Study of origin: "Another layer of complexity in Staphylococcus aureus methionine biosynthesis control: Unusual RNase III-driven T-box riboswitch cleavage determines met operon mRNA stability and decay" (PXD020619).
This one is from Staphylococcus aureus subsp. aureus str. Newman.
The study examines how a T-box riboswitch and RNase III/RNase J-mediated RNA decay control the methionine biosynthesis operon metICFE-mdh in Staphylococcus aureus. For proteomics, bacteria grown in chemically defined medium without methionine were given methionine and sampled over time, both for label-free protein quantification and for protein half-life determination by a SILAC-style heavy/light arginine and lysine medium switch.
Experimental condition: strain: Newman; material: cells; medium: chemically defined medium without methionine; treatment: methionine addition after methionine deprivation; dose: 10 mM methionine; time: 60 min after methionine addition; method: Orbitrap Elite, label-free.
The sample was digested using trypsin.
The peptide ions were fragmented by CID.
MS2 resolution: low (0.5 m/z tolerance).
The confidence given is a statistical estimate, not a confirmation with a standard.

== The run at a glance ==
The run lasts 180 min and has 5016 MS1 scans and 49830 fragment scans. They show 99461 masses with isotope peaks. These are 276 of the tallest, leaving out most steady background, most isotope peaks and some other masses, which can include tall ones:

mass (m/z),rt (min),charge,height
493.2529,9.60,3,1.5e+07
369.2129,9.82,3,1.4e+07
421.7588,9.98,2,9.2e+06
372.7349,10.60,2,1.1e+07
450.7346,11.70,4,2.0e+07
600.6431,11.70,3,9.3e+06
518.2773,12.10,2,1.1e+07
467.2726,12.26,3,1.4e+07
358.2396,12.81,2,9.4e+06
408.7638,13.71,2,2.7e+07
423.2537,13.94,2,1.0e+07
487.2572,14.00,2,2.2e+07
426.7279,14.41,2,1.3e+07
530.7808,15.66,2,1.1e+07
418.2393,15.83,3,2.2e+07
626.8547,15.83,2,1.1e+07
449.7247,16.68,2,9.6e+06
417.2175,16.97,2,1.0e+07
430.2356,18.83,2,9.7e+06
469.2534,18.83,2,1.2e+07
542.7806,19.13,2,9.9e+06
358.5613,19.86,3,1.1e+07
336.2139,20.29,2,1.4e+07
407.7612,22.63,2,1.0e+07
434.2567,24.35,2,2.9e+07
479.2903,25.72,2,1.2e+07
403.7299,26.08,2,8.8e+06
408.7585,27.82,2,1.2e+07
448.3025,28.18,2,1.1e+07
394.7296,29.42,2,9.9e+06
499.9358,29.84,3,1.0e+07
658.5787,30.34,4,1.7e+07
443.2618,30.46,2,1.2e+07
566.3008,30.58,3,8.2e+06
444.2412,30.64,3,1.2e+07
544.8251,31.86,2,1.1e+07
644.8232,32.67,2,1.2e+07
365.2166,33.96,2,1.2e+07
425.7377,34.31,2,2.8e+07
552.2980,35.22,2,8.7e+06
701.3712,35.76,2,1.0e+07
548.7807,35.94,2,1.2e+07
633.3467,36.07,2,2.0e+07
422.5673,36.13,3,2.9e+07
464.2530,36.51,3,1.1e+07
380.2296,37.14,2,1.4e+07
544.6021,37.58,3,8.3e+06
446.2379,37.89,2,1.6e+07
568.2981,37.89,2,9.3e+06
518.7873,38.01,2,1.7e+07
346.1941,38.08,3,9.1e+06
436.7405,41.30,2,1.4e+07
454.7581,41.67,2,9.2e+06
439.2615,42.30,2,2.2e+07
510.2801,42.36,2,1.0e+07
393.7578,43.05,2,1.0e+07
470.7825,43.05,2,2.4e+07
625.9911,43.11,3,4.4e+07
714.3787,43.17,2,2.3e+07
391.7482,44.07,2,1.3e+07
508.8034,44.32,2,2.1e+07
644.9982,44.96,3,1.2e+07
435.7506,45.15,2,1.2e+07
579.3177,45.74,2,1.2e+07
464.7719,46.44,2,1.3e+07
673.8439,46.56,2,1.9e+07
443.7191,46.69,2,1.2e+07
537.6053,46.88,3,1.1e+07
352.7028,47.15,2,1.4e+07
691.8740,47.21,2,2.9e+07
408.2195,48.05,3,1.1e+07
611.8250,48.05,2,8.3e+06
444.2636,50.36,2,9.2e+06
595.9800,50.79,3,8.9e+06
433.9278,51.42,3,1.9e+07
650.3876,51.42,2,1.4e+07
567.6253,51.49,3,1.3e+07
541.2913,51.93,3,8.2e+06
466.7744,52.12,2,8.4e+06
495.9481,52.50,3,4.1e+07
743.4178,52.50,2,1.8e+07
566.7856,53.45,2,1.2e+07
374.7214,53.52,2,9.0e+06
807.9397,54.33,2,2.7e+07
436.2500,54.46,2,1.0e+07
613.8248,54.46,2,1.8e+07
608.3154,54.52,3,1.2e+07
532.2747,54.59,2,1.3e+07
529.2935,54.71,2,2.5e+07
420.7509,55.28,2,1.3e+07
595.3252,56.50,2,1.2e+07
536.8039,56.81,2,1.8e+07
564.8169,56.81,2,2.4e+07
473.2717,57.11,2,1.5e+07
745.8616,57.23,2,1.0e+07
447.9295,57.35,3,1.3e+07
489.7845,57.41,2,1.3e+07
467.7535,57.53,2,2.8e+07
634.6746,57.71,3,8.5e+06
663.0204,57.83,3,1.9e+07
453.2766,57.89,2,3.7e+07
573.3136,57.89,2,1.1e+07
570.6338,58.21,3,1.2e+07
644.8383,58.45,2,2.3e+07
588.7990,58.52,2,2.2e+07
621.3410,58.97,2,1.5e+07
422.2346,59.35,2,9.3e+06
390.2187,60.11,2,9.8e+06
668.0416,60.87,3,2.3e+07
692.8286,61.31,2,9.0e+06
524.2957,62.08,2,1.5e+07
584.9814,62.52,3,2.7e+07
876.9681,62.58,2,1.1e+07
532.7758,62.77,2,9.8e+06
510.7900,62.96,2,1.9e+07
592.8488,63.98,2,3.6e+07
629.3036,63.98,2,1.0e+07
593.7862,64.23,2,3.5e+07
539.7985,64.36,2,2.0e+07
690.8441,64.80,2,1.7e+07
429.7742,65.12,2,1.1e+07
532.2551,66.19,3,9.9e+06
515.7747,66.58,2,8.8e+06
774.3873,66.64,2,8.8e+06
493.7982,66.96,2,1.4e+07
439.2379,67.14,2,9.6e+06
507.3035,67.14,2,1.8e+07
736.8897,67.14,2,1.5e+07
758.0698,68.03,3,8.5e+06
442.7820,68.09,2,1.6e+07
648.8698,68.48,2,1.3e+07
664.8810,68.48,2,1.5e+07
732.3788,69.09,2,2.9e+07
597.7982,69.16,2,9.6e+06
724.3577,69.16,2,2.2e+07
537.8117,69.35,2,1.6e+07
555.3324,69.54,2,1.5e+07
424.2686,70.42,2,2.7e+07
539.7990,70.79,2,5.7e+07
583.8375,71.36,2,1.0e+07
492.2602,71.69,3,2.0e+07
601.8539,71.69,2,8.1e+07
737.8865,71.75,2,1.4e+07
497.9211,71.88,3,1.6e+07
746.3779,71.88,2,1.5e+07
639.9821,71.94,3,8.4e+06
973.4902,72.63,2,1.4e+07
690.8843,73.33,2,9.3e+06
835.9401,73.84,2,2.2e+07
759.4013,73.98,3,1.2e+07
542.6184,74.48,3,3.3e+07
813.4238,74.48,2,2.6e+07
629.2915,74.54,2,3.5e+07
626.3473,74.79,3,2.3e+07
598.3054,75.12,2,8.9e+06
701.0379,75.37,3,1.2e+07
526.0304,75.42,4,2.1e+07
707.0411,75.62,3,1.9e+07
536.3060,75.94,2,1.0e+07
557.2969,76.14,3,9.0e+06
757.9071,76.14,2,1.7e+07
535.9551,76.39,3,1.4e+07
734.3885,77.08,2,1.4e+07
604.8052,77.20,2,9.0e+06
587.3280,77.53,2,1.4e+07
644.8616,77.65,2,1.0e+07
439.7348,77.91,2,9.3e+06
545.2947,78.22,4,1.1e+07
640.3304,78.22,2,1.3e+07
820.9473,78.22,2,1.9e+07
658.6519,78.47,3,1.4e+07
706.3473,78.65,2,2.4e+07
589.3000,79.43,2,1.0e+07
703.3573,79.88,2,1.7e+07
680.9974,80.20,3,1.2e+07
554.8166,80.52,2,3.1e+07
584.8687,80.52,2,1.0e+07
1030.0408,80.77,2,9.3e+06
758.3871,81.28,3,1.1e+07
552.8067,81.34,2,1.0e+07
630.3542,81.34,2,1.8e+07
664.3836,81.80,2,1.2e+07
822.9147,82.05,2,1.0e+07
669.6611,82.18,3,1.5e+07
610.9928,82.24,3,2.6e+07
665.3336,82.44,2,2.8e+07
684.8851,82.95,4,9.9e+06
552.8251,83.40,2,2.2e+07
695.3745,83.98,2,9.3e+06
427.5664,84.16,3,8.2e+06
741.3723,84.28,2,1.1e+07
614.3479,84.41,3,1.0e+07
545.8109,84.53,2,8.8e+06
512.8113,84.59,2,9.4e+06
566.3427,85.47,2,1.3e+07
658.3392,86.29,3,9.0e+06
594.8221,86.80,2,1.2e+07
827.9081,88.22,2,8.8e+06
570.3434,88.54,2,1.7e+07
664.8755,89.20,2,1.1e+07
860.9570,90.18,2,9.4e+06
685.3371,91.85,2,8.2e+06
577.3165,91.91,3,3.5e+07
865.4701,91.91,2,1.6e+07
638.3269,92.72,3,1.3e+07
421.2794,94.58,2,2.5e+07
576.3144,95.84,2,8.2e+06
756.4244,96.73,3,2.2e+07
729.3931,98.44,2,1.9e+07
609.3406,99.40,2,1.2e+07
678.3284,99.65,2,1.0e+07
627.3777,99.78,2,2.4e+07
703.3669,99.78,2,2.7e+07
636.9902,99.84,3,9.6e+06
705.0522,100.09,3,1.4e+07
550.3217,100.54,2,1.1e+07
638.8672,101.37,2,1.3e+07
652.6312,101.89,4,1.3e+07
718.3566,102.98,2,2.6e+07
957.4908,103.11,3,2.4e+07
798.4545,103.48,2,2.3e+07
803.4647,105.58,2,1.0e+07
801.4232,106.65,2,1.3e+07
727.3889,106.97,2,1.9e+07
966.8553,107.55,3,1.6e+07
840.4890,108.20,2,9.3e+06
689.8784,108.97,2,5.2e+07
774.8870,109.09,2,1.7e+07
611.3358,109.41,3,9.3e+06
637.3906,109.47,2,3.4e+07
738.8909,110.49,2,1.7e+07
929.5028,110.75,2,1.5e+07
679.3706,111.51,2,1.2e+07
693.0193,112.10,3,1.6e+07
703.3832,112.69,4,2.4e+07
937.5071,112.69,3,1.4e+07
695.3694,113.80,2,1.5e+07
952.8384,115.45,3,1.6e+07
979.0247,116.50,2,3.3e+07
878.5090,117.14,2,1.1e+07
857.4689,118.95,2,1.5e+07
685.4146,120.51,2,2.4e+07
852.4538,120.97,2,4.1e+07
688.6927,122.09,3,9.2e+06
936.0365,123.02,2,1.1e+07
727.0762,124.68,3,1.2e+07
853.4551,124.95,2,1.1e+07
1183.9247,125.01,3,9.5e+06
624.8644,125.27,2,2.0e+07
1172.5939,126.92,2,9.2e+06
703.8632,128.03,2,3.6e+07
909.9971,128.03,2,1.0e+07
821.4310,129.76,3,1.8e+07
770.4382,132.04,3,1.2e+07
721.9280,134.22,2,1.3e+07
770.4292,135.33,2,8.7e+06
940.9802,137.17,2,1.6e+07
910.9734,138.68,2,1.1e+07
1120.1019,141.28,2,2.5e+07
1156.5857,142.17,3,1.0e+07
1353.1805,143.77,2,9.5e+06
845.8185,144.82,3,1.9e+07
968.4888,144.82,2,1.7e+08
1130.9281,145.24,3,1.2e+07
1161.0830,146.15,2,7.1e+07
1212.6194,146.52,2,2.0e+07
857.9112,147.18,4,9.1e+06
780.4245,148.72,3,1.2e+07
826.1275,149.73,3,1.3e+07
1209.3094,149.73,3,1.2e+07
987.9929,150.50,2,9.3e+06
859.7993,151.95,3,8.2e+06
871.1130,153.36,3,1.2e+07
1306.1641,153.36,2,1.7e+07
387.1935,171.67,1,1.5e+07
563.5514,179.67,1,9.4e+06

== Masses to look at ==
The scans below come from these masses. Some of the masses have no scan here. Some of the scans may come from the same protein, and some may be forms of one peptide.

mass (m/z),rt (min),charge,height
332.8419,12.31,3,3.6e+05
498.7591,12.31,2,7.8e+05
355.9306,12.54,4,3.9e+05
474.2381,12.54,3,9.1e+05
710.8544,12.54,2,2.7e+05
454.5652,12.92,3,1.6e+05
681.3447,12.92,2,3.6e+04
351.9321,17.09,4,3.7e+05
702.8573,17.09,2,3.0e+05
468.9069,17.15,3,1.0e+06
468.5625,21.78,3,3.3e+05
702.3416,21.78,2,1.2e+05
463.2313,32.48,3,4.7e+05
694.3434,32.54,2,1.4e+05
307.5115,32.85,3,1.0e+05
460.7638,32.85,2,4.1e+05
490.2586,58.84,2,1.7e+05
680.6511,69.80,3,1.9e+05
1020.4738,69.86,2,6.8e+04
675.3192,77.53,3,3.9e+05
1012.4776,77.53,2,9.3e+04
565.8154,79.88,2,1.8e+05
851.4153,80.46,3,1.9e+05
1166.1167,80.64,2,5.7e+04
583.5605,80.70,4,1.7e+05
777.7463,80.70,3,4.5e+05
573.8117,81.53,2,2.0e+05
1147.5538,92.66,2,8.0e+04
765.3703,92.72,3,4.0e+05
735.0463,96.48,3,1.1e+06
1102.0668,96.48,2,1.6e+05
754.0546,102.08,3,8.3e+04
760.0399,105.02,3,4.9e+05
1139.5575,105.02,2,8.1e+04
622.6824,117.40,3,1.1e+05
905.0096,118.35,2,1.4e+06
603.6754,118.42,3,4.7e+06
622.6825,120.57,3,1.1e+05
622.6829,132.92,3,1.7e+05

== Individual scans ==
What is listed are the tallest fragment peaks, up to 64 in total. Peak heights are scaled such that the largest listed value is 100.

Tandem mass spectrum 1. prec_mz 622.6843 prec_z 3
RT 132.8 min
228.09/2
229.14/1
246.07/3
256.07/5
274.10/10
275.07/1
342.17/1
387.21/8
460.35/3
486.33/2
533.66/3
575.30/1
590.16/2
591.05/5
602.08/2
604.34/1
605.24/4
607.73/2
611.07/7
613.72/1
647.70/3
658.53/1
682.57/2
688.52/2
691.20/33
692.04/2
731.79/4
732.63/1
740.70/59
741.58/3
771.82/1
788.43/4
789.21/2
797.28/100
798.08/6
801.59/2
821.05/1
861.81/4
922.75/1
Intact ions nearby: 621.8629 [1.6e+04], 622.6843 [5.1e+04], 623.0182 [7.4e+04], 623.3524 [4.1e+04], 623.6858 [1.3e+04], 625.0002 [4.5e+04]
Peak identities: 246.07 is a2, 256.07 is b2-H2O, 274.10 is b2, 387.21 is b3, 460.35 is y4, 486.33 is b4, 591.05 is y10 2+, 647.70 is y11 2+, 688.52 is y6, 691.20 is y12 2+, 740.70 is y13 2+, 797.28 is y14 2+, 801.59 is y7, 861.81 is y15 2+
Leading candidate: (cam)-SEIVSLNHQILDLLSK 0.80; alternatively SE(cam)IVSLNHQILDLLSK 0.05; alternatively something unlisted 0.15
The site of the modification is ambiguous.

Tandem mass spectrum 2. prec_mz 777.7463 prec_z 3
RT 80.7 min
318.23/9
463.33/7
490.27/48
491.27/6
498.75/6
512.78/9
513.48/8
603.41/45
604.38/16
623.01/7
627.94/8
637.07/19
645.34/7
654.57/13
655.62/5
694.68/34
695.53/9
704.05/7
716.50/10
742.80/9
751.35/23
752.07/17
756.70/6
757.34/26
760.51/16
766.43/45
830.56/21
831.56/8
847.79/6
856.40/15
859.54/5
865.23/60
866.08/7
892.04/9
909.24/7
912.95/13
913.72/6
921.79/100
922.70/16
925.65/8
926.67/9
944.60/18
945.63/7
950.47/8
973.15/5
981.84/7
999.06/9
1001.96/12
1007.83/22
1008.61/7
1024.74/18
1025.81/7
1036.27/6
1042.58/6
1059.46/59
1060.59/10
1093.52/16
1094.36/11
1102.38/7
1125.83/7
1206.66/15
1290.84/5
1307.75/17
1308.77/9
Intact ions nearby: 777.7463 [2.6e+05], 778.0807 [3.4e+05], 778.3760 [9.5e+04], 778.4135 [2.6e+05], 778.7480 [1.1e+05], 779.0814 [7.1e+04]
Peak identities: 318.23 is y3, 490.27 is y5, 491.27 is y5 isotope, 603.41 is y6, 604.38 is y6 isotope, 637.07 is b11 2+, 654.57 is y13 2+, 694.68 is b12 2+, 704.05 is y14 2+, 716.50 is y7, 751.35 is b13 2+ or y15-H2O 2+, 760.51 is y15 2+, 830.56 is y9, 831.56 is y9 isotope, 859.54 is y17-H2O 2+, 865.23 is b16 2+, 921.79 is b17 2+, 925.65 is b8, 944.60 is y10, 945.63 is y10 isotope, 950.47 is b18 2+, 981.84 is y19 2+, 1007.83 is b19 2+, 1024.74 is b9, 1025.81 is b9 isotope, 1036.27 is b20 2+, 1042.58 is y11-NH3, 1059.46 is y11, 1060.59 is y11 isotope, 1102.38 is y21 2+, 1125.83 is b10, 1206.66 is y12, 1307.75 is y13, 1308.77 is y13 isotope
Leading candidate: KLKPEDTIVTFDNGGIIGDGNK 0.99

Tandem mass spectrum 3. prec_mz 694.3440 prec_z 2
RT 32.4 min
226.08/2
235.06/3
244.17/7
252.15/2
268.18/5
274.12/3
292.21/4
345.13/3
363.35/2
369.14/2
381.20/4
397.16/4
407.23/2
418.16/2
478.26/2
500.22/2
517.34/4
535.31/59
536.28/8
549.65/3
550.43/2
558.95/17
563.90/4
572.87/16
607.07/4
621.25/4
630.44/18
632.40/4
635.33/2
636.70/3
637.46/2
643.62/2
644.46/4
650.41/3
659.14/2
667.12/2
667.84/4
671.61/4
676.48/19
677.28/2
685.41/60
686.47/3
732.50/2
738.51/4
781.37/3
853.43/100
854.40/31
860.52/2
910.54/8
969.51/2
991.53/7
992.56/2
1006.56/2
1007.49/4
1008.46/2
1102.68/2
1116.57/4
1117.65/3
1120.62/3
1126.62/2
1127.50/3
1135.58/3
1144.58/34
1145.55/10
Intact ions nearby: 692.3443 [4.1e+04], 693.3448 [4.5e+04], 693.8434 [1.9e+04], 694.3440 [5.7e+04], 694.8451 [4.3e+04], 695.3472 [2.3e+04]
Peak identities: 226.08 is y2-H2O, 244.17 is y2, 268.18 is b2, 369.14 is a3, 381.20 is y3, 397.16 is b3, 478.26 is y4, 517.34 is y5-H2O, 535.31 is y5, 536.28 is y5 isotope, 572.87 is b10 2+, 632.40 is y6-H2O, 650.41 is y6, 685.41 is prec-H2O 2+, 738.51 is b6, 781.37 is y7, 853.43 is b7, 854.40 is b7 isotope, 910.54 is b8, 991.53 is y9, 992.56 is y9 isotope, 1007.49 is b9, 1008.46 is b9 isotope, 1116.57 is a10, 1120.62 is y10, 1126.62 is b10-H2O, 1127.50 is b10-NH3, 1144.58 is b10, 1145.55 is b10 isotope
Leading candidate: (pyro)-QREPLMDGPHPK 0.99

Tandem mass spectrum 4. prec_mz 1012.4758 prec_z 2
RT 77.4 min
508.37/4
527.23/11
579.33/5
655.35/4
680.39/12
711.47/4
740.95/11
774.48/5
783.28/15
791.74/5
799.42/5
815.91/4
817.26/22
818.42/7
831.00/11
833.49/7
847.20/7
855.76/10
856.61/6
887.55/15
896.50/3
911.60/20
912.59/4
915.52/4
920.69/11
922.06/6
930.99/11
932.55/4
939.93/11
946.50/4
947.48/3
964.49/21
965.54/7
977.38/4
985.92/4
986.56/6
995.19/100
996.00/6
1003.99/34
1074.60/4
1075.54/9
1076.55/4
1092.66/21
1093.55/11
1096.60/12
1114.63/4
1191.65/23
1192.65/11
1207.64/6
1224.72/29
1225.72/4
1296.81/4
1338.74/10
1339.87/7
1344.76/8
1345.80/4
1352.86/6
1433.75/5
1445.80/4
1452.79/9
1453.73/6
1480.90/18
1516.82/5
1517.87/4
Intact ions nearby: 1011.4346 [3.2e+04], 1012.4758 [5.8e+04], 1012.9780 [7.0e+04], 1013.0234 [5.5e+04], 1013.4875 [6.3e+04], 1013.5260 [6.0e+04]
Peak identities: 508.37 is y4, 579.33 is y5, 680.39 is y6, 799.42 is y7-H2O, 833.49 is b7, 911.60 is y15-H2O 2+, 915.52 is b8-NH3, 920.69 is y15 2+, 932.55 is b8, 946.50 is y8-H2O, 964.49 is y8, 965.54 is y8 isotope, 1074.60 is y9-H2O, 1075.54 is y9-NH3, 1076.55 is y9-NH3 isotope, 1092.66 is y9, 1093.55 is y9 isotope, 1191.65 is y10, 1192.65 is y10 isotope, 1207.64 is b10, 1338.74 is y11, 1339.87 is y11 isotope, 1344.76 is b11, 1345.80 is b11 isotope, 1445.80 is b12, 1452.79 is y12, 1453.73 is y12 isotope, 1516.82 is b13, 1517.87 is b13 isotope
Leading candidate: ALEEENFVQFHTATMEK 0.99

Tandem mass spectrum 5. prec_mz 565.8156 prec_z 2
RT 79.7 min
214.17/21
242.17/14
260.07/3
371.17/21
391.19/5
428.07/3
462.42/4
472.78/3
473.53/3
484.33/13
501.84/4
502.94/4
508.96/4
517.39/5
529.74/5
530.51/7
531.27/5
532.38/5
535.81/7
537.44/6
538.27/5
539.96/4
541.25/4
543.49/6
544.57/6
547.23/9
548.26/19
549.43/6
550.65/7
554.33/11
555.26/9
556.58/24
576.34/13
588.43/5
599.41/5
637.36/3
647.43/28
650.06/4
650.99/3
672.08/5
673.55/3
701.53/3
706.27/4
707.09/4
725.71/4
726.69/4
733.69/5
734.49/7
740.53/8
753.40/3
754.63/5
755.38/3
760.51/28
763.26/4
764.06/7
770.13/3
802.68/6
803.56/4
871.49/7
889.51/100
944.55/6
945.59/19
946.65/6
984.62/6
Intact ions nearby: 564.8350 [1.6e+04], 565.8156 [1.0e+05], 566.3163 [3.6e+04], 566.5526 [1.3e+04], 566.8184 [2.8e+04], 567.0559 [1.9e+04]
Peak identities: 214.17 is a2, 242.17 is b2, 371.17 is b3, 391.19 is y3, 462.42 is y4, 484.33 is b4, 501.84 is y9 2+, 537.44 is b5-H2O, 576.34 is y5, 647.43 is y6, 740.53 is b7, 760.51 is y7, 889.51 is y8
Leading candidate: (cam)-AIEIANAMLK 0.70; alternatively something unlisted 0.30

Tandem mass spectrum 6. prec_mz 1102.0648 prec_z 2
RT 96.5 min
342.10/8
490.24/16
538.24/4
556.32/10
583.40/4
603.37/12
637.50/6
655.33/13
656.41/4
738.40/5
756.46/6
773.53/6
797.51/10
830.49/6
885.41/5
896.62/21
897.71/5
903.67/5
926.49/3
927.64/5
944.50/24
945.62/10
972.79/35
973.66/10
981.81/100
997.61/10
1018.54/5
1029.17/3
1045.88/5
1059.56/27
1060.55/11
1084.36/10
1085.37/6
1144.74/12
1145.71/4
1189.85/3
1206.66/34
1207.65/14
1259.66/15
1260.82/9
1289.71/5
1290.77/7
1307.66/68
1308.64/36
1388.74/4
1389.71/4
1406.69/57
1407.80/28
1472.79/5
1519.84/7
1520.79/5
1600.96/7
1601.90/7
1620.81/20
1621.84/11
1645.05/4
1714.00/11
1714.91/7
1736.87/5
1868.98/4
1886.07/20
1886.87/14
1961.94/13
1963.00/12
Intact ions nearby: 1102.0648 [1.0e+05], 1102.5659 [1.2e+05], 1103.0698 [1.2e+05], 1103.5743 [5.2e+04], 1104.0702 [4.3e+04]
Relative to scan 2, this peptide measures about 128.10 Da lighter. Shared peaks include that scan's y5, y6, y9, y10, y11, y12, y13 and y19 2+. Moved by the same mass: scan 2's b8 to 797.51 (b7 here), b9 to 896.62 (b8 here), b10 to 997.61 (b9 here).
Peak identities: 490.24 is y5, 583.40 is b5, 603.37 is y6, 756.46 is y8-NH3, 773.53 is y8, 797.51 is b7, 830.49 is y9, 896.62 is b8, 897.71 is b8 isotope, 926.49 is y10-H2O, 927.64 is y10-NH3, 944.50 is y10, 945.62 is y10 isotope, 972.79 is y19-H2O 2+, 981.81 is y19 2+, 997.61 is b9, 1029.17 is b20 2+, 1059.56 is y11, 1060.55 is y11 isotope, 1144.74 is b10, 1145.71 is b10 isotope, 1206.66 is y12, 1207.65 is y12 isotope, 1259.66 is b11, 1260.82 is b11 isotope, 1289.71 is y13-H2O, 1290.77 is y13-NH3, 1307.66 is y13, 1308.64 is y13 isotope, 1388.74 is y14-H2O, 1389.71 is y14-NH3, 1406.69 is y14, 1407.80 is y14 isotope, 1519.84 is y15, 1520.79 is y15 isotope, 1600.96 is b15, 1601.90 is b15 isotope, 1620.81 is y16, 1621.84 is y16 isotope, 1714.00 is b16, 1714.91 is b16 isotope, 1868.98 is b18-NH3, 1886.07 is b18, 1961.94 is y19, 1963.00 is y19 isotope
Leading candidate: LKPEDTIVTFDNGGIIGDGNK 0.99

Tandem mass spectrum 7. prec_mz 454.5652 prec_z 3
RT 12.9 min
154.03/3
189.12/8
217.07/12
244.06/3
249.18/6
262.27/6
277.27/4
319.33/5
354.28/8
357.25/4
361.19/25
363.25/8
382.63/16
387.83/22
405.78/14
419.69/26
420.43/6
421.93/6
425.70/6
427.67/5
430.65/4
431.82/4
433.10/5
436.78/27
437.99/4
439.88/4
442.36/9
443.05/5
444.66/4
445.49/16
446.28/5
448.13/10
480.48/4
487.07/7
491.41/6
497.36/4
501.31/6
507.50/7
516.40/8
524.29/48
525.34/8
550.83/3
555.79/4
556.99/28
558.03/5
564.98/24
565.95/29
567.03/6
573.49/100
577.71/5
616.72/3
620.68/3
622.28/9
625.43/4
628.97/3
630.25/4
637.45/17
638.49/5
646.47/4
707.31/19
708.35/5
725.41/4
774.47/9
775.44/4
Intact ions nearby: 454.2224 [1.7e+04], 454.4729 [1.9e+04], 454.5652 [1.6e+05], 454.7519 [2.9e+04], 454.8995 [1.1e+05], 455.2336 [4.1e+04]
Peak identities: 189.12 is a2, 217.07 is b2, 319.33 is y5 2+, 361.19 is y3, 363.25 is b6 2+, 382.63 is y9 3+, 387.83 is y6 2+, 419.69 is b7 2+, 501.31 is b8 2+, 516.40 is y8 2+, 524.29 is y4, 525.34 is y4 isotope, 550.83 is b9 2+, 573.49 is y9 2+, 637.45 is y5, 638.49 is y5 isotope, 707.31 is b6-H2O, 725.41 is b6, 774.47 is y6, 775.44 is y6 isotope
Leading candidate: SENEKHLYVSR 0.99

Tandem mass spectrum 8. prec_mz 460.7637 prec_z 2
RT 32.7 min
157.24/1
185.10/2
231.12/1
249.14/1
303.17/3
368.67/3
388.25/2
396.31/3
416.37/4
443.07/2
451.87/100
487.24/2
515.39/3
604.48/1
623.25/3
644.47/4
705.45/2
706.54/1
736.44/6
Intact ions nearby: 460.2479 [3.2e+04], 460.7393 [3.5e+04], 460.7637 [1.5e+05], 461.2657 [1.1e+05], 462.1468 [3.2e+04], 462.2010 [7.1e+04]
Peak identities: 303.17 is y2, 396.31 is y6 2+, 416.37 is y3, 451.87 is prec-H2O 2+, 487.24 is b4-H2O, 515.39 is y4, 644.47 is y5
Leading candidate: EFEVIKR 0.99

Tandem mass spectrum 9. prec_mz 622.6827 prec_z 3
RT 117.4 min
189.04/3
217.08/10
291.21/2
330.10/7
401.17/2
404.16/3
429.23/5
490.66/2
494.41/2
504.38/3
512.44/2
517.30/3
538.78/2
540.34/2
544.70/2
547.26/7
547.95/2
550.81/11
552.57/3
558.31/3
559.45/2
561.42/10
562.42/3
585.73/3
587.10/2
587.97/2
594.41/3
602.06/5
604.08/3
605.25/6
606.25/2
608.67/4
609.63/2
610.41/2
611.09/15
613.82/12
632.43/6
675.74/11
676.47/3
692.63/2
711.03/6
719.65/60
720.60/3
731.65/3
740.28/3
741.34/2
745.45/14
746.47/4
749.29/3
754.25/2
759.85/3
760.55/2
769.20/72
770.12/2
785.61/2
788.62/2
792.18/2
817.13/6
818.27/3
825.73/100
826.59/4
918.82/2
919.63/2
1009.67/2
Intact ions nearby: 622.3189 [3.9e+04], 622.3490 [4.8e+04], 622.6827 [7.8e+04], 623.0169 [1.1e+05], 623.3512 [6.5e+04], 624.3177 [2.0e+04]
Peak identities: nothing assigned
Leading candidate: not identified

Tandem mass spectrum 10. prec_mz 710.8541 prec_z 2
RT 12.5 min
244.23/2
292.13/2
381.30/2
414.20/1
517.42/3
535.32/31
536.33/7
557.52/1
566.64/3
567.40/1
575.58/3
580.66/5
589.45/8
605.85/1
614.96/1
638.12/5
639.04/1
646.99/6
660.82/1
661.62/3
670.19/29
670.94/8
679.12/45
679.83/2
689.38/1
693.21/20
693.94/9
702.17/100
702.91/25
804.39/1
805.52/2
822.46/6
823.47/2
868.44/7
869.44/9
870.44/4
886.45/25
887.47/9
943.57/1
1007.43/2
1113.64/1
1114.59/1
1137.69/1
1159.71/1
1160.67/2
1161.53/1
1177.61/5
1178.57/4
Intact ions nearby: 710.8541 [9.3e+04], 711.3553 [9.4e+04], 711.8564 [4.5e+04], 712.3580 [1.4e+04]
Relative to scan 3, the neutral mass is about 33.02 Da heavier. Recurring here: scan 3's y2, y3 and y5. Shifted by that mass, divided by the ion's charge: that scan's b7 to 886.45, b10 to 1177.61, b10 2+ to 589.45.
Peak identities: 244.23 is y2, 381.30 is y3, 517.42 is y5-H2O, 535.32 is y5, 536.33 is y5 isotope, 589.45 is b10 2+, 646.99 is y11 2+, 702.17 is prec-H2O 2+, 868.44 is b7-H2O, 869.44 is b7-NH3, 870.44 is b7-NH3 isotope, 886.45 is b7, 887.47 is b7 isotope, 1007.43 is y9, 1160.67 is b10-NH3, 1161.53 is b10-NH3 isotope, 1177.61 is b10, 1178.57 is b10 isotope
Leading candidate: QREPLM(ox)DGPHPK 0.99

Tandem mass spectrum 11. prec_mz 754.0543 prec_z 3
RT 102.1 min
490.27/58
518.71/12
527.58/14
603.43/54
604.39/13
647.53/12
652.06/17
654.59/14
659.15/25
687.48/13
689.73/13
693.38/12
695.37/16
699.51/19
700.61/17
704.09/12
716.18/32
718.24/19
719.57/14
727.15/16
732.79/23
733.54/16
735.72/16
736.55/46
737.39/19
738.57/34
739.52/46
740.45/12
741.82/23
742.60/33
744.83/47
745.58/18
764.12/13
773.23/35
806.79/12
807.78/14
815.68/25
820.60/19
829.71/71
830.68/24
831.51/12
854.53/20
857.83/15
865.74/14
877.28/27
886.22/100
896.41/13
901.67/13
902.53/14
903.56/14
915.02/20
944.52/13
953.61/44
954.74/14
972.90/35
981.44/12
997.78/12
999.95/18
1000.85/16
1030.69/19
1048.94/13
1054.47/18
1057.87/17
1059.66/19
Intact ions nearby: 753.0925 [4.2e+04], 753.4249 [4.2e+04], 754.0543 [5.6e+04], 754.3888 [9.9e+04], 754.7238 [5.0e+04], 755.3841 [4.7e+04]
Peak identities: 490.27 is y5, 603.43 is y6, 604.39 is y6 isotope, 654.59 is y13 2+, 659.15 is b11 2+, 704.09 is y14 2+, 716.18 is b12 2+, 744.83 is b13 2+, 773.23 is b14 2+, 829.71 is b15 2+, 854.53 is b7, 886.22 is b16 2+, 944.52 is y10, 953.61 is b8, 954.74 is b8 isotope, 1057.87 is b20 2+, 1059.66 is y11
Leading candidate: (cam)-LKPEDTIVTFDNGGIIGDGNK 0.45; alternatively LK(cam)PEDTIVTFDNGGIIGDGNK 0.15; alternatively something unlisted 0.40
The site of the modification is ambiguous.

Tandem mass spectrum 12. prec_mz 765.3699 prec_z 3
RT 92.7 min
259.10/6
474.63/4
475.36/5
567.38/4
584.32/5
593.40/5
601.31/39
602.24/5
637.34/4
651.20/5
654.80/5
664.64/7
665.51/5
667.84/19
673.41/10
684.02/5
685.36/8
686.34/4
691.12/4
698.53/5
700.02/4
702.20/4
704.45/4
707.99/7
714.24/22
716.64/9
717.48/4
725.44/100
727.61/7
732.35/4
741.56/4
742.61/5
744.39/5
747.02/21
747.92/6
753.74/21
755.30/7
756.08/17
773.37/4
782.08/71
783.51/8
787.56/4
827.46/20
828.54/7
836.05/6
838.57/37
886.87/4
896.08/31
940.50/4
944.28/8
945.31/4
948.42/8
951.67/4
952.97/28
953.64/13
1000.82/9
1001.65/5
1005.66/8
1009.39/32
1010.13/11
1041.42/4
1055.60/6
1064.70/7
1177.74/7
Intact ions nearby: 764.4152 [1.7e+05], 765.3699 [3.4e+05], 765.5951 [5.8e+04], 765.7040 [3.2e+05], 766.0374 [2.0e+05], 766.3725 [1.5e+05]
Peak identities: 259.10 is b2-H2O, 475.36 is y4, 567.38 is y10 2+, 601.31 is b5-H2O, 667.84 is y12 2+, 704.45 is y6, 714.24 is b6-H2O, 725.44 is y13 2+, 732.35 is b6, 782.08 is y14 2+, 827.46 is b7-H2O, 828.54 is b7-H2O isotope, 838.57 is y15 2+, 896.08 is y16 2+, 948.42 is y8, 952.97 is y17 2+, 1000.82 is y18-H2O 2+ or y18-NH3 2+, 1005.66 is y9, 1009.39 is y18 2+
Leading candidate: EM(ox)LNDLIDSNKGPFNDNTIK 0.99

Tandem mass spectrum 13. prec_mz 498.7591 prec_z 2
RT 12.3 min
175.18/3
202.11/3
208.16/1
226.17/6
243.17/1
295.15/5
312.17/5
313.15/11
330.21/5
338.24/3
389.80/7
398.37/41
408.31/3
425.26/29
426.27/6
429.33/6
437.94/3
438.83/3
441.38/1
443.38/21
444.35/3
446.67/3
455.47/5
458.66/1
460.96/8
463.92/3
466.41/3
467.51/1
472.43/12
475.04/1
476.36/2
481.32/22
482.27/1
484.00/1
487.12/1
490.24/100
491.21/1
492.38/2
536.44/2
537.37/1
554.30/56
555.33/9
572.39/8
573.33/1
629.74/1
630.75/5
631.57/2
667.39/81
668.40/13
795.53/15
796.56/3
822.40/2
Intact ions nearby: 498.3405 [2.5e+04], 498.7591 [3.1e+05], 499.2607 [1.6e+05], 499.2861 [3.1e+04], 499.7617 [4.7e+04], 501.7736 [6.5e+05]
Peak identities: 175.18 is y1, 202.11 is b2, 312.17 is b3-H2O, 313.15 is b3-NH3, 330.21 is b3, 338.24 is y2, 398.37 is y6 2+, 408.31 is y3-NH3, 425.26 is y3, 443.38 is b4, 444.35 is b4 isotope, 455.47 is y7 2+, 490.24 is prec-H2O 2+, 554.30 is y4, 572.39 is b5, 573.33 is b5 isotope, 667.39 is y5, 668.40 is y5 isotope, 795.53 is y6, 796.56 is y6 isotope, 822.40 is b7
Leading candidate: SNKLESYR 0.99

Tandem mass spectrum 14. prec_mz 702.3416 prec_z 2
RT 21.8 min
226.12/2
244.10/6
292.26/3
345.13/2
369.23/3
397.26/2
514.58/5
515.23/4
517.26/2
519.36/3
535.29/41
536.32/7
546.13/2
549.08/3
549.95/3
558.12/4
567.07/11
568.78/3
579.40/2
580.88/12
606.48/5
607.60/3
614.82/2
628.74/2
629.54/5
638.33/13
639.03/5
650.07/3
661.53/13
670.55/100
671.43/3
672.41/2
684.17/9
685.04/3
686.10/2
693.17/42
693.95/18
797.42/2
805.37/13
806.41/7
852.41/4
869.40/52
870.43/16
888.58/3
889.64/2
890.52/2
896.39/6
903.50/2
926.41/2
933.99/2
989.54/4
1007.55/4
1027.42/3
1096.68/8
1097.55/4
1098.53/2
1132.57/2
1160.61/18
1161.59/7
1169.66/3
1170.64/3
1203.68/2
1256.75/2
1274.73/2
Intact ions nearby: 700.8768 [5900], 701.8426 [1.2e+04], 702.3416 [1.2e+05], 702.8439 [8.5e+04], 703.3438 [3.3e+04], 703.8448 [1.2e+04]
Against scan 3, this peptide measures about 16.00 Da heavier. Recurring here: that scan's b3, y2 and y5. Shifted by that mass, divided by the ion's charge: that scan's b7 to 869.40, b8 to 926.41, b10 to 1160.61, b10 2+ to 580.88, y7 to 797.42.
Peak identities: 226.12 is y2-H2O, 244.10 is y2, 369.23 is a3, 397.26 is b3, 517.26 is y5-H2O, 535.29 is y5, 536.32 is y5 isotope, 568.78 is y10 2+, 579.40 is a5, 580.88 is b10 2+, 693.17 is prec-H2O 2+, 797.42 is y7, 852.41 is b7-NH3, 869.40 is b7, 870.43 is b7 isotope, 926.41 is b8, 989.54 is y9-H2O, 1007.55 is y9, 1132.57 is a10, 1160.61 is b10, 1161.59 is b10 isotope, 1274.73 is y11-H2O
Leading candidate: (pyro)-QREPLM(ox)DGPHPK 0.99

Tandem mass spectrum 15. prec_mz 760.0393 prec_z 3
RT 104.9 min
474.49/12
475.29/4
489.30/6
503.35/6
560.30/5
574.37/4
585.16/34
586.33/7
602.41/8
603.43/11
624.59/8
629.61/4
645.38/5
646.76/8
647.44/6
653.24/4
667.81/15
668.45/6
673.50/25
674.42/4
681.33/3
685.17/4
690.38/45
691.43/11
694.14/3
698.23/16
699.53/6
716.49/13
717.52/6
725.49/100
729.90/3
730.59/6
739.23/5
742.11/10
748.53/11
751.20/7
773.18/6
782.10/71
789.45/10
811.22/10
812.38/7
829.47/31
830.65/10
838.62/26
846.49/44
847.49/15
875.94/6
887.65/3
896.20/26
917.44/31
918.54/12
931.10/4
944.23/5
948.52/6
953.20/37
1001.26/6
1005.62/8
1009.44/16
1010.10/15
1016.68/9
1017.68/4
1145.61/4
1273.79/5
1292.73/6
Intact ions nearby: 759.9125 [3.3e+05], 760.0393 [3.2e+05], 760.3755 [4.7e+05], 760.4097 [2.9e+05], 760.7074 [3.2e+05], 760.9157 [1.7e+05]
Relative to scan 12, the neutral mass is about 15.99 Da lighter. Shared peaks include scan 12's y8, y9, y13 2+, y14 2+, y15 2+, y16 2+ and y17 2+. Moved by the same mass: scan 12's b6 to 716.49.
Peak identities: 603.43 is b5, 624.59 is y11 2+, 667.81 is y12 2+ or y18-H2O 3+, 673.50 is y18 3+, 716.49 is b6, 717.52 is b6 isotope, 725.49 is y13 2+, 782.10 is y14 2+, 829.47 is b7, 830.65 is b7 isotope, 838.62 is y15 2+, 896.20 is y16 2+, 948.52 is y8, 953.20 is y17 2+, 1005.62 is y9, 1145.61 is b10, 1273.79 is b11
Leading candidate: EMLNDLIDSNKGPFNDNTIK 0.99

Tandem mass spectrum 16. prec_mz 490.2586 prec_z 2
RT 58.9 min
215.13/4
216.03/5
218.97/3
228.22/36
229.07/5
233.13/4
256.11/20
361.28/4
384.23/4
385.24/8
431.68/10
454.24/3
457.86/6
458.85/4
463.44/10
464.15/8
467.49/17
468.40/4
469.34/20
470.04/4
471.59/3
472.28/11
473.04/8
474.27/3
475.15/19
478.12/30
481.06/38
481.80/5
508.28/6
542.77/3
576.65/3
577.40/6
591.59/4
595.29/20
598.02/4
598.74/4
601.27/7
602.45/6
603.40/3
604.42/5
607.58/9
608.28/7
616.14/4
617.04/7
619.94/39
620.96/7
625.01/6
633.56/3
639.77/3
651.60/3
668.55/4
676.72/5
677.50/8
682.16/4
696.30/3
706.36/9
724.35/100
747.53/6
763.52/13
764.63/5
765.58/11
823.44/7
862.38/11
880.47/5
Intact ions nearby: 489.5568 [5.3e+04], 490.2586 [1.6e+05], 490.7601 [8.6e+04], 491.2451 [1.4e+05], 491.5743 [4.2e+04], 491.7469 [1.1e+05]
Peak identities: 215.13 is y2-H2O, 228.22 is a2, 233.13 is y2, 256.11 is b2, 361.28 is y3, 385.24 is b3, 431.68 is b7 2+, 454.24 is b4-H2O, 472.28 is b4, 481.06 is prec-H2O 2+, 508.28 is y4, 595.29 is y5, 601.27 is b5-H2O, 706.36 is y6-H2O, 724.35 is y6, 747.53 is b6, 823.44 is y7, 862.38 is b7
Leading candidate: (cam)-VVESFKDV 0.70; alternatively something unlisted 0.30

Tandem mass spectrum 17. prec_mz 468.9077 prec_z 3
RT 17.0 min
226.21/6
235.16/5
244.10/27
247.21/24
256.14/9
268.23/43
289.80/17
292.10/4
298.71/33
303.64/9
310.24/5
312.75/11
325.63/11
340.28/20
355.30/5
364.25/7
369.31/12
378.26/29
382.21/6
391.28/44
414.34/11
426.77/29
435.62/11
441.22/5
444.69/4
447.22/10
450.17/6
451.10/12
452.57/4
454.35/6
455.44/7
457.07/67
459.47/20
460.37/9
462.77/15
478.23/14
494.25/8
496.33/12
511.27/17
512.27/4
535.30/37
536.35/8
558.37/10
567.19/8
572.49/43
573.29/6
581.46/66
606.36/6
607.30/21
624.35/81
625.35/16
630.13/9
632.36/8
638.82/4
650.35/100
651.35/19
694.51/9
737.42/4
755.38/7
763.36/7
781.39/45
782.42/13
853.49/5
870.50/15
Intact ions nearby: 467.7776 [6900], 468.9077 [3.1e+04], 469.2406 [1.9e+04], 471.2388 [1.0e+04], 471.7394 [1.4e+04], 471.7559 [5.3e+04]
Compared with scan 10, the neutral mass is about 15.99 Da lighter. Recurring here: that scan's y2 and y5. Shifted by that mass, divided by the ion's charge: that scan's b7 to 870.50, b10 2+ to 581.46, y11 2+ to 638.82.
Peak identities: 226.21 is y2-H2O, 244.10 is y2, 256.14 is b4 2+, 268.23 is y5 2+ or b2-NH3, 312.75 is b5 2+, 325.63 is y6 2+, 364.25 is y3-NH3, 369.31 is b6-H2O 2+, 378.26 is b6 2+, 391.28 is y7 2+, 414.34 is b3 or b11-H2O 3+, 435.62 is b7 2+, 478.23 is y4, 494.25 is b4-NH3, 496.33 is y9 2+, 511.27 is b4, 512.27 is b4 isotope, 535.30 is y5, 536.35 is y5 isotope, 572.49 is b10-H2O 2+, 581.46 is b10 2+, 606.36 is b5-H2O, 607.30 is b5-NH3, 624.35 is b5, 625.35 is b5 isotope, 632.36 is y6-H2O, 638.82 is y11 2+, 650.35 is y6, 651.35 is y6 isotope, 737.42 is b6-H2O, 755.38 is b6, 763.36 is y7-H2O, 781.39 is y7, 782.42 is y7 isotope, 870.50 is b7
Leading candidate: QREPLMDGPHPK 0.99

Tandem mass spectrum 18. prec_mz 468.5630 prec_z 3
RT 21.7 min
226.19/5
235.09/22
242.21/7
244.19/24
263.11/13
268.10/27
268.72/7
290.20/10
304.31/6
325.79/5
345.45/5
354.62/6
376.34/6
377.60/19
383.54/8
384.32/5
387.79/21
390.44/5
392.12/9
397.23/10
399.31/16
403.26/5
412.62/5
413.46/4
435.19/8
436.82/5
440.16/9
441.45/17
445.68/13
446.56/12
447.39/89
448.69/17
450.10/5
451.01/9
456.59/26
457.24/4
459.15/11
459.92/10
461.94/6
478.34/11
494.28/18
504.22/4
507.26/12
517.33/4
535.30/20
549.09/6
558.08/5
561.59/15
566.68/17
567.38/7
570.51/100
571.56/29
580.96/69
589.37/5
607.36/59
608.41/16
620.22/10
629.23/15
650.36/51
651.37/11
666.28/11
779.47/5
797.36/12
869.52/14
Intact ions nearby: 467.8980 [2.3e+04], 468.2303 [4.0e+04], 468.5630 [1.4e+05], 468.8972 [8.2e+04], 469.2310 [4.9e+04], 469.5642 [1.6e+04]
The same neutral mass as scan 14, at another charge and at about the same time. Shared peaks include scan 14's b3, b7, b10 2+, y2, y5 and y7.
Peak identities: 226.19 is y2-H2O, 244.19 is y2, 268.10 is b2, 325.79 is y6 2+, 397.23 is b3, 399.31 is y7 2+, 435.19 is b7 2+, 478.34 is y4, 494.28 is b4, 517.33 is y5-H2O, 535.30 is y5, 580.96 is b10 2+, 589.37 is b5-H2O, 607.36 is b5, 608.41 is b5 isotope, 629.23 is b11 2+, 650.36 is y6, 651.37 is y6 isotope, 797.36 is y7, 869.52 is b7
Leading candidate: (pyro)-QREPLM(ox)DGPHPK 0.99

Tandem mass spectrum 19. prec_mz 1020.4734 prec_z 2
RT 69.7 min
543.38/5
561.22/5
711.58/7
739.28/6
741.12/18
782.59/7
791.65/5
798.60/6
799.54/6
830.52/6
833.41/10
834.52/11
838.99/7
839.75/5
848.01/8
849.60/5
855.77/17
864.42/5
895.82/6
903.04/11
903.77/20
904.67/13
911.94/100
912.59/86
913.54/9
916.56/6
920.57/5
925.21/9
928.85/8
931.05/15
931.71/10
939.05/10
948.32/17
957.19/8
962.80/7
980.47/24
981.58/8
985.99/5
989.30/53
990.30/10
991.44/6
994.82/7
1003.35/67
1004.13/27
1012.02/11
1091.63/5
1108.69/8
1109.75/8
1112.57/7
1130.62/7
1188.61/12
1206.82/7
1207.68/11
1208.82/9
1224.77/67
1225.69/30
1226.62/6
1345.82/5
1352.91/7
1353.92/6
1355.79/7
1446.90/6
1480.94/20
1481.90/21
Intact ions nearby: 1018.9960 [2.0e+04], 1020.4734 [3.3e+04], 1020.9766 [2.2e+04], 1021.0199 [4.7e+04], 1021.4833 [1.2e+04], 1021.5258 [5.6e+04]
Peak identities: 799.54 is y13 2+, 833.41 is b7 or y7, 980.47 is y8, 981.58 is y8 isotope, 1108.69 is y9, 1207.68 is y10 or b10
Leading candidate: ALEEENFVQFHTATM(ox)EK 0.90

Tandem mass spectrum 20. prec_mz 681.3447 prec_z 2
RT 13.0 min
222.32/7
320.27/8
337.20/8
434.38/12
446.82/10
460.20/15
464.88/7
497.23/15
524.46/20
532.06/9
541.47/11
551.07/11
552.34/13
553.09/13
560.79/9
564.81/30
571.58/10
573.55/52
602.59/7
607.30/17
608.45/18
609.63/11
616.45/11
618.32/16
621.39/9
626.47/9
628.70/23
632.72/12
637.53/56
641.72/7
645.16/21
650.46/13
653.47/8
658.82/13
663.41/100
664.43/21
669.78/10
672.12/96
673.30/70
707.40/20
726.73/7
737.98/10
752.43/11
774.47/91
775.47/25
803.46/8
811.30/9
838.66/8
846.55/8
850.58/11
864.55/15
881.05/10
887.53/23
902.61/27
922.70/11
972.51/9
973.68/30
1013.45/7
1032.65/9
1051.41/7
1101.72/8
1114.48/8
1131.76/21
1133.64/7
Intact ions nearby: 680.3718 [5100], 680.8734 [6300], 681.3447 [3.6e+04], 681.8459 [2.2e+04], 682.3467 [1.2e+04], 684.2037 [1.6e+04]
Same neutral mass as scan 7, at another charge and at about the same time. The peaks in common include that scan's y4, y5, y6 and y9 2+.
Peak identities: 460.20 is b4, 524.46 is y4, 573.55 is y9 2+, 637.53 is y5, 672.12 is prec-H2O 2+, 707.40 is b6-H2O, 774.47 is y6, 775.47 is y6 isotope, 902.61 is y7
Leading candidate: SENEKHLYVSR 0.99

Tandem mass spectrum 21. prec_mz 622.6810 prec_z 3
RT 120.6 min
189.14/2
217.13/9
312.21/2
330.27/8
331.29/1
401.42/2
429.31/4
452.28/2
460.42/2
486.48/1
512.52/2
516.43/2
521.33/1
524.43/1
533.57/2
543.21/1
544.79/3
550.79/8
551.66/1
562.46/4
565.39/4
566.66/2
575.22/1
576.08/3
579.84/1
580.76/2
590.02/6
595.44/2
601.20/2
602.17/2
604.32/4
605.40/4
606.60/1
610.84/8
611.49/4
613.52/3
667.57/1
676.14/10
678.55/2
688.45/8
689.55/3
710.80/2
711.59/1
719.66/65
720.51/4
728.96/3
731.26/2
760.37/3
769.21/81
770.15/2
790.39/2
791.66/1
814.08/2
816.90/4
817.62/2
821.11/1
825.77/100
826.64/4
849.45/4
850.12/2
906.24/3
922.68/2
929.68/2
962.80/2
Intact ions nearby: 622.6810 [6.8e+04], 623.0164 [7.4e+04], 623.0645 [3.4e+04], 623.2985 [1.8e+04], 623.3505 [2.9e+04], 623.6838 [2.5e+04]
Peak identities: 217.13 is b2, 330.27 is b3 or y3-NH3, 429.31 is b4, 533.57 is b9 2+, 550.79 is y14 3+, 562.46 is y9 2+, 590.02 is b10 2+, 676.14 is y11 2+, 688.45 is y6, 689.55 is y6 isotope, 719.66 is y12 2+, 769.21 is y13 2+, 825.77 is y14 2+
Leading candidate: SEIVSLNH(cam)QILDLLSK 0.90

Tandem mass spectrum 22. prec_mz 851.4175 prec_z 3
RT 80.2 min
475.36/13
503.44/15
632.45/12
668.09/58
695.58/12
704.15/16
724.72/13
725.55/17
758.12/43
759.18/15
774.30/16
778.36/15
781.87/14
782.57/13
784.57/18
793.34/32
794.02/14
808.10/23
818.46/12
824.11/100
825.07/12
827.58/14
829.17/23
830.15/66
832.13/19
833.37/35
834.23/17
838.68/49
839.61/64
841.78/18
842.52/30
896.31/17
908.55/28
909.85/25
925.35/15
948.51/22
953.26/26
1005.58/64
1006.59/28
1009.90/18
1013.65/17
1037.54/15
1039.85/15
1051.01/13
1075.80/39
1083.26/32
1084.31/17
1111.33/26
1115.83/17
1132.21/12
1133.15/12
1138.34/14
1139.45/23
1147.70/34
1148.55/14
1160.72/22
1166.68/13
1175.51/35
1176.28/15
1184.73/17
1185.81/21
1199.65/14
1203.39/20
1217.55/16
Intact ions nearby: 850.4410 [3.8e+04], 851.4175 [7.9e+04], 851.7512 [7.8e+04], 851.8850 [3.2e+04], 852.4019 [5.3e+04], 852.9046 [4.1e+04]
Peak identities: 475.36 is y4, 503.44 is y9 2+, 668.09 is y12 2+, 725.55 is y13 2+, 781.87 is y14 2+, 793.34 is b14-H2O 2+, 838.68 is y15 2+, 896.31 is y16 2+, 948.51 is y8, 953.26 is y17 2+, 1005.58 is y9, 1006.59 is y9 isotope, 1009.90 is y18 2+, 1083.26 is y19 2+, 1147.70 is y20 2+, 1199.65 is b10-H2O, 1217.55 is b10
Leading candidate: EKEM(ox)LNDLIDSNKGPFNDNTIK as its M+1 isotope 0.90

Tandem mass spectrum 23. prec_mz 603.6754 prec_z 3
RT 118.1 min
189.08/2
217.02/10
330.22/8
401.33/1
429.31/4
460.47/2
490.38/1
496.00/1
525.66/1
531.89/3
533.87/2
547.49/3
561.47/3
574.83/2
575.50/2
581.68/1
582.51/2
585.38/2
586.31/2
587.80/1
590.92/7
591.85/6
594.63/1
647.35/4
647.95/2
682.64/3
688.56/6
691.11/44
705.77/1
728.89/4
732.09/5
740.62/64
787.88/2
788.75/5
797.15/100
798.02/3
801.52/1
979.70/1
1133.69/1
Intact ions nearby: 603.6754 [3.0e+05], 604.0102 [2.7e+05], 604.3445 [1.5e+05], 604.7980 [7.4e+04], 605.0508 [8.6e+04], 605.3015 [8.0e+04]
Relative to scan 21, this peptide measures about 57.02 Da lighter. The peaks in common include that scan's b2, b4 and y6. Moved by the same mass, divided by the ion's charge: scan 21's b10 2+ to 561.47, y11 2+ to 647.35, y12 2+ to 691.11, y13 2+ to 740.62, y14 2+ to 797.15.
Peak identities: 189.08 is a2, 217.02 is b2, 429.31 is b4, 531.89 is y14 3+, 561.47 is b10 2+, 590.92 is y10 2+, 647.35 is y11 2+, 688.56 is y6, 691.11 is y12 2+, 740.62 is y13 2+, 797.15 is y14 2+
Leading candidate: SEIVSLNHQILDLLSK 0.99

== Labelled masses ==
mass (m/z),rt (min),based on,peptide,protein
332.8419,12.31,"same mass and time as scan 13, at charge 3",SNKLESYR,DAHP synthetase-chorismate mutase (A0A0H3K927)
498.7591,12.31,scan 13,SNKLESYR,DAHP synthetase-chorismate mutase (A0A0H3K927)
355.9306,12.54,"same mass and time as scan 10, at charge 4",QREPLM(ox)DGPHPK,DUF2188 domain-containing protein (A0A0H3KIU5)
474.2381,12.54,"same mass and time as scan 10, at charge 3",QREPLM(ox)DGPHPK,DUF2188 domain-containing protein (A0A0H3KIU5)
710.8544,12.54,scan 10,QREPLM(ox)DGPHPK,DUF2188 domain-containing protein (A0A0H3KIU5)
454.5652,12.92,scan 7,SENEKHLYVSR,DAHP synthetase-chorismate mutase (A0A0H3K927)
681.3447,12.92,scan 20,SENEKHLYVSR,DAHP synthetase-chorismate mutase (A0A0H3K927)
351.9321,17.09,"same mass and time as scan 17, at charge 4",QREPLMDGPHPK,DUF2188 domain-containing protein (A0A0H3KIU5)
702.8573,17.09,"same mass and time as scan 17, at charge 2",QREPLMDGPHPK,DUF2188 domain-containing protein (A0A0H3KIU5)
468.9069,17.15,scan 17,QREPLMDGPHPK,DUF2188 domain-containing protein (A0A0H3KIU5)
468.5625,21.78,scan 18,(pyro)-QREPLM(ox)DGPHPK,DUF2188 domain-containing protein (A0A0H3KIU5)
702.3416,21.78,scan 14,(pyro)-QREPLM(ox)DGPHPK,DUF2188 domain-containing protein (A0A0H3KIU5)
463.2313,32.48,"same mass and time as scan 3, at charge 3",(pyro)-QREPLMDGPHPK,DUF2188 domain-containing protein (A0A0H3KIU5)
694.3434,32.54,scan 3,(pyro)-QREPLMDGPHPK,DUF2188 domain-containing protein (A0A0H3KIU5)
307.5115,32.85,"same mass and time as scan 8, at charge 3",EFEVIKR,DUF2188 domain-containing protein (A0A0H3KIU5)
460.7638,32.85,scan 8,EFEVIKR,DUF2188 domain-containing protein (A0A0H3KIU5)
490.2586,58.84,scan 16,(cam)-VVESFKDV (uncertain),"DUF2188 domain-containing protein (A0A0H3KIU5), if the peptide is right"
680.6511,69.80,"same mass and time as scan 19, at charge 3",ALEEENFVQFHTATM(ox)EK,DUF2188 domain-containing protein (A0A0H3KIU5)
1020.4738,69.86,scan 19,ALEEENFVQFHTATM(ox)EK,DUF2188 domain-containing protein (A0A0H3KIU5)
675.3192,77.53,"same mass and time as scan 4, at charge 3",ALEEENFVQFHTATMEK,DUF2188 domain-containing protein (A0A0H3KIU5)
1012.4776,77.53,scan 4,ALEEENFVQFHTATMEK,DUF2188 domain-containing protein (A0A0H3KIU5)
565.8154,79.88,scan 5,(cam)-AIEIANAMLK (uncertain),"DUF2188 domain-containing protein (A0A0H3KIU5), if the peptide is right"
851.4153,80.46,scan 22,EKEM(ox)LNDLIDSNKGPFNDNTIK as its M+1 isotope,DAHP synthetase-chorismate mutase (A0A0H3K927)
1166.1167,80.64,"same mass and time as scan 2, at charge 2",KLKPEDTIVTFDNGGIIGDGNK,DAHP synthetase-chorismate mutase (A0A0H3K927)
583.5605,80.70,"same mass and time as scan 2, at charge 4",KLKPEDTIVTFDNGGIIGDGNK,DAHP synthetase-chorismate mutase (A0A0H3K927)
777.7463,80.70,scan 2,KLKPEDTIVTFDNGGIIGDGNK,DAHP synthetase-chorismate mutase (A0A0H3K927)
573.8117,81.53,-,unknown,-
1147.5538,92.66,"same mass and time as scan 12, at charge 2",EM(ox)LNDLIDSNKGPFNDNTIK,DAHP synthetase-chorismate mutase (A0A0H3K927)
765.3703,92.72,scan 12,EM(ox)LNDLIDSNKGPFNDNTIK,DAHP synthetase-chorismate mutase (A0A0H3K927)
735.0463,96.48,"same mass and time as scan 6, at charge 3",LKPEDTIVTFDNGGIIGDGNK,DAHP synthetase-chorismate mutase (A0A0H3K927)
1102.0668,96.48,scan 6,LKPEDTIVTFDNGGIIGDGNK,DAHP synthetase-chorismate mutase (A0A0H3K927)
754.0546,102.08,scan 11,(cam)-LKPEDTIVTFDNGGIIGDGNK (only a guess),"DAHP synthetase-chorismate mutase (A0A0H3K927), if the peptide is right"
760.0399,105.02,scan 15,EMLNDLIDSNKGPFNDNTIK,DAHP synthetase-chorismate mutase (A0A0H3K927)
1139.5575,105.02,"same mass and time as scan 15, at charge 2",EMLNDLIDSNKGPFNDNTIK,DAHP synthetase-chorismate mutase (A0A0H3K927)
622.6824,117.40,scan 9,unknown,-
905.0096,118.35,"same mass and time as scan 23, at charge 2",SEIVSLNHQILDLLSK,DAHP synthetase-chorismate mutase (A0A0H3K927)
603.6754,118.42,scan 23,SEIVSLNHQILDLLSK,DAHP synthetase-chorismate mutase (A0A0H3K927)
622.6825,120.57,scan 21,SEIVSLNH(cam)QILDLLSK,DAHP synthetase-chorismate mutase (A0A0H3K927)
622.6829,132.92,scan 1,(cam)-SEIVSLNHQILDLLSK (site uncertain),DAHP synthetase-chorismate mutase (A0A0H3K927)

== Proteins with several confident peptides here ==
- Scans 1, 2, 6, 7, 12, 13, 15, 20, 21, 22 and 23: 7 peptides of DAHP synthetase-chorismate mutase (NWMN_1630, A0A0H3K927). These scans cover residues 2-25, 50-71 and 87-119 of its 363 residues. Scan 11 may belong here too.
- Scans 3, 4, 8, 10, 14, 17, 18 and 19: 3 peptides of DUF2188 domain-containing protein (NWMN_2406, A0A0H3KIU5). These scans cover residues 38-44, 86-102 and 143-154 of its 162 residues. Scans 5 and 16 may belong here too.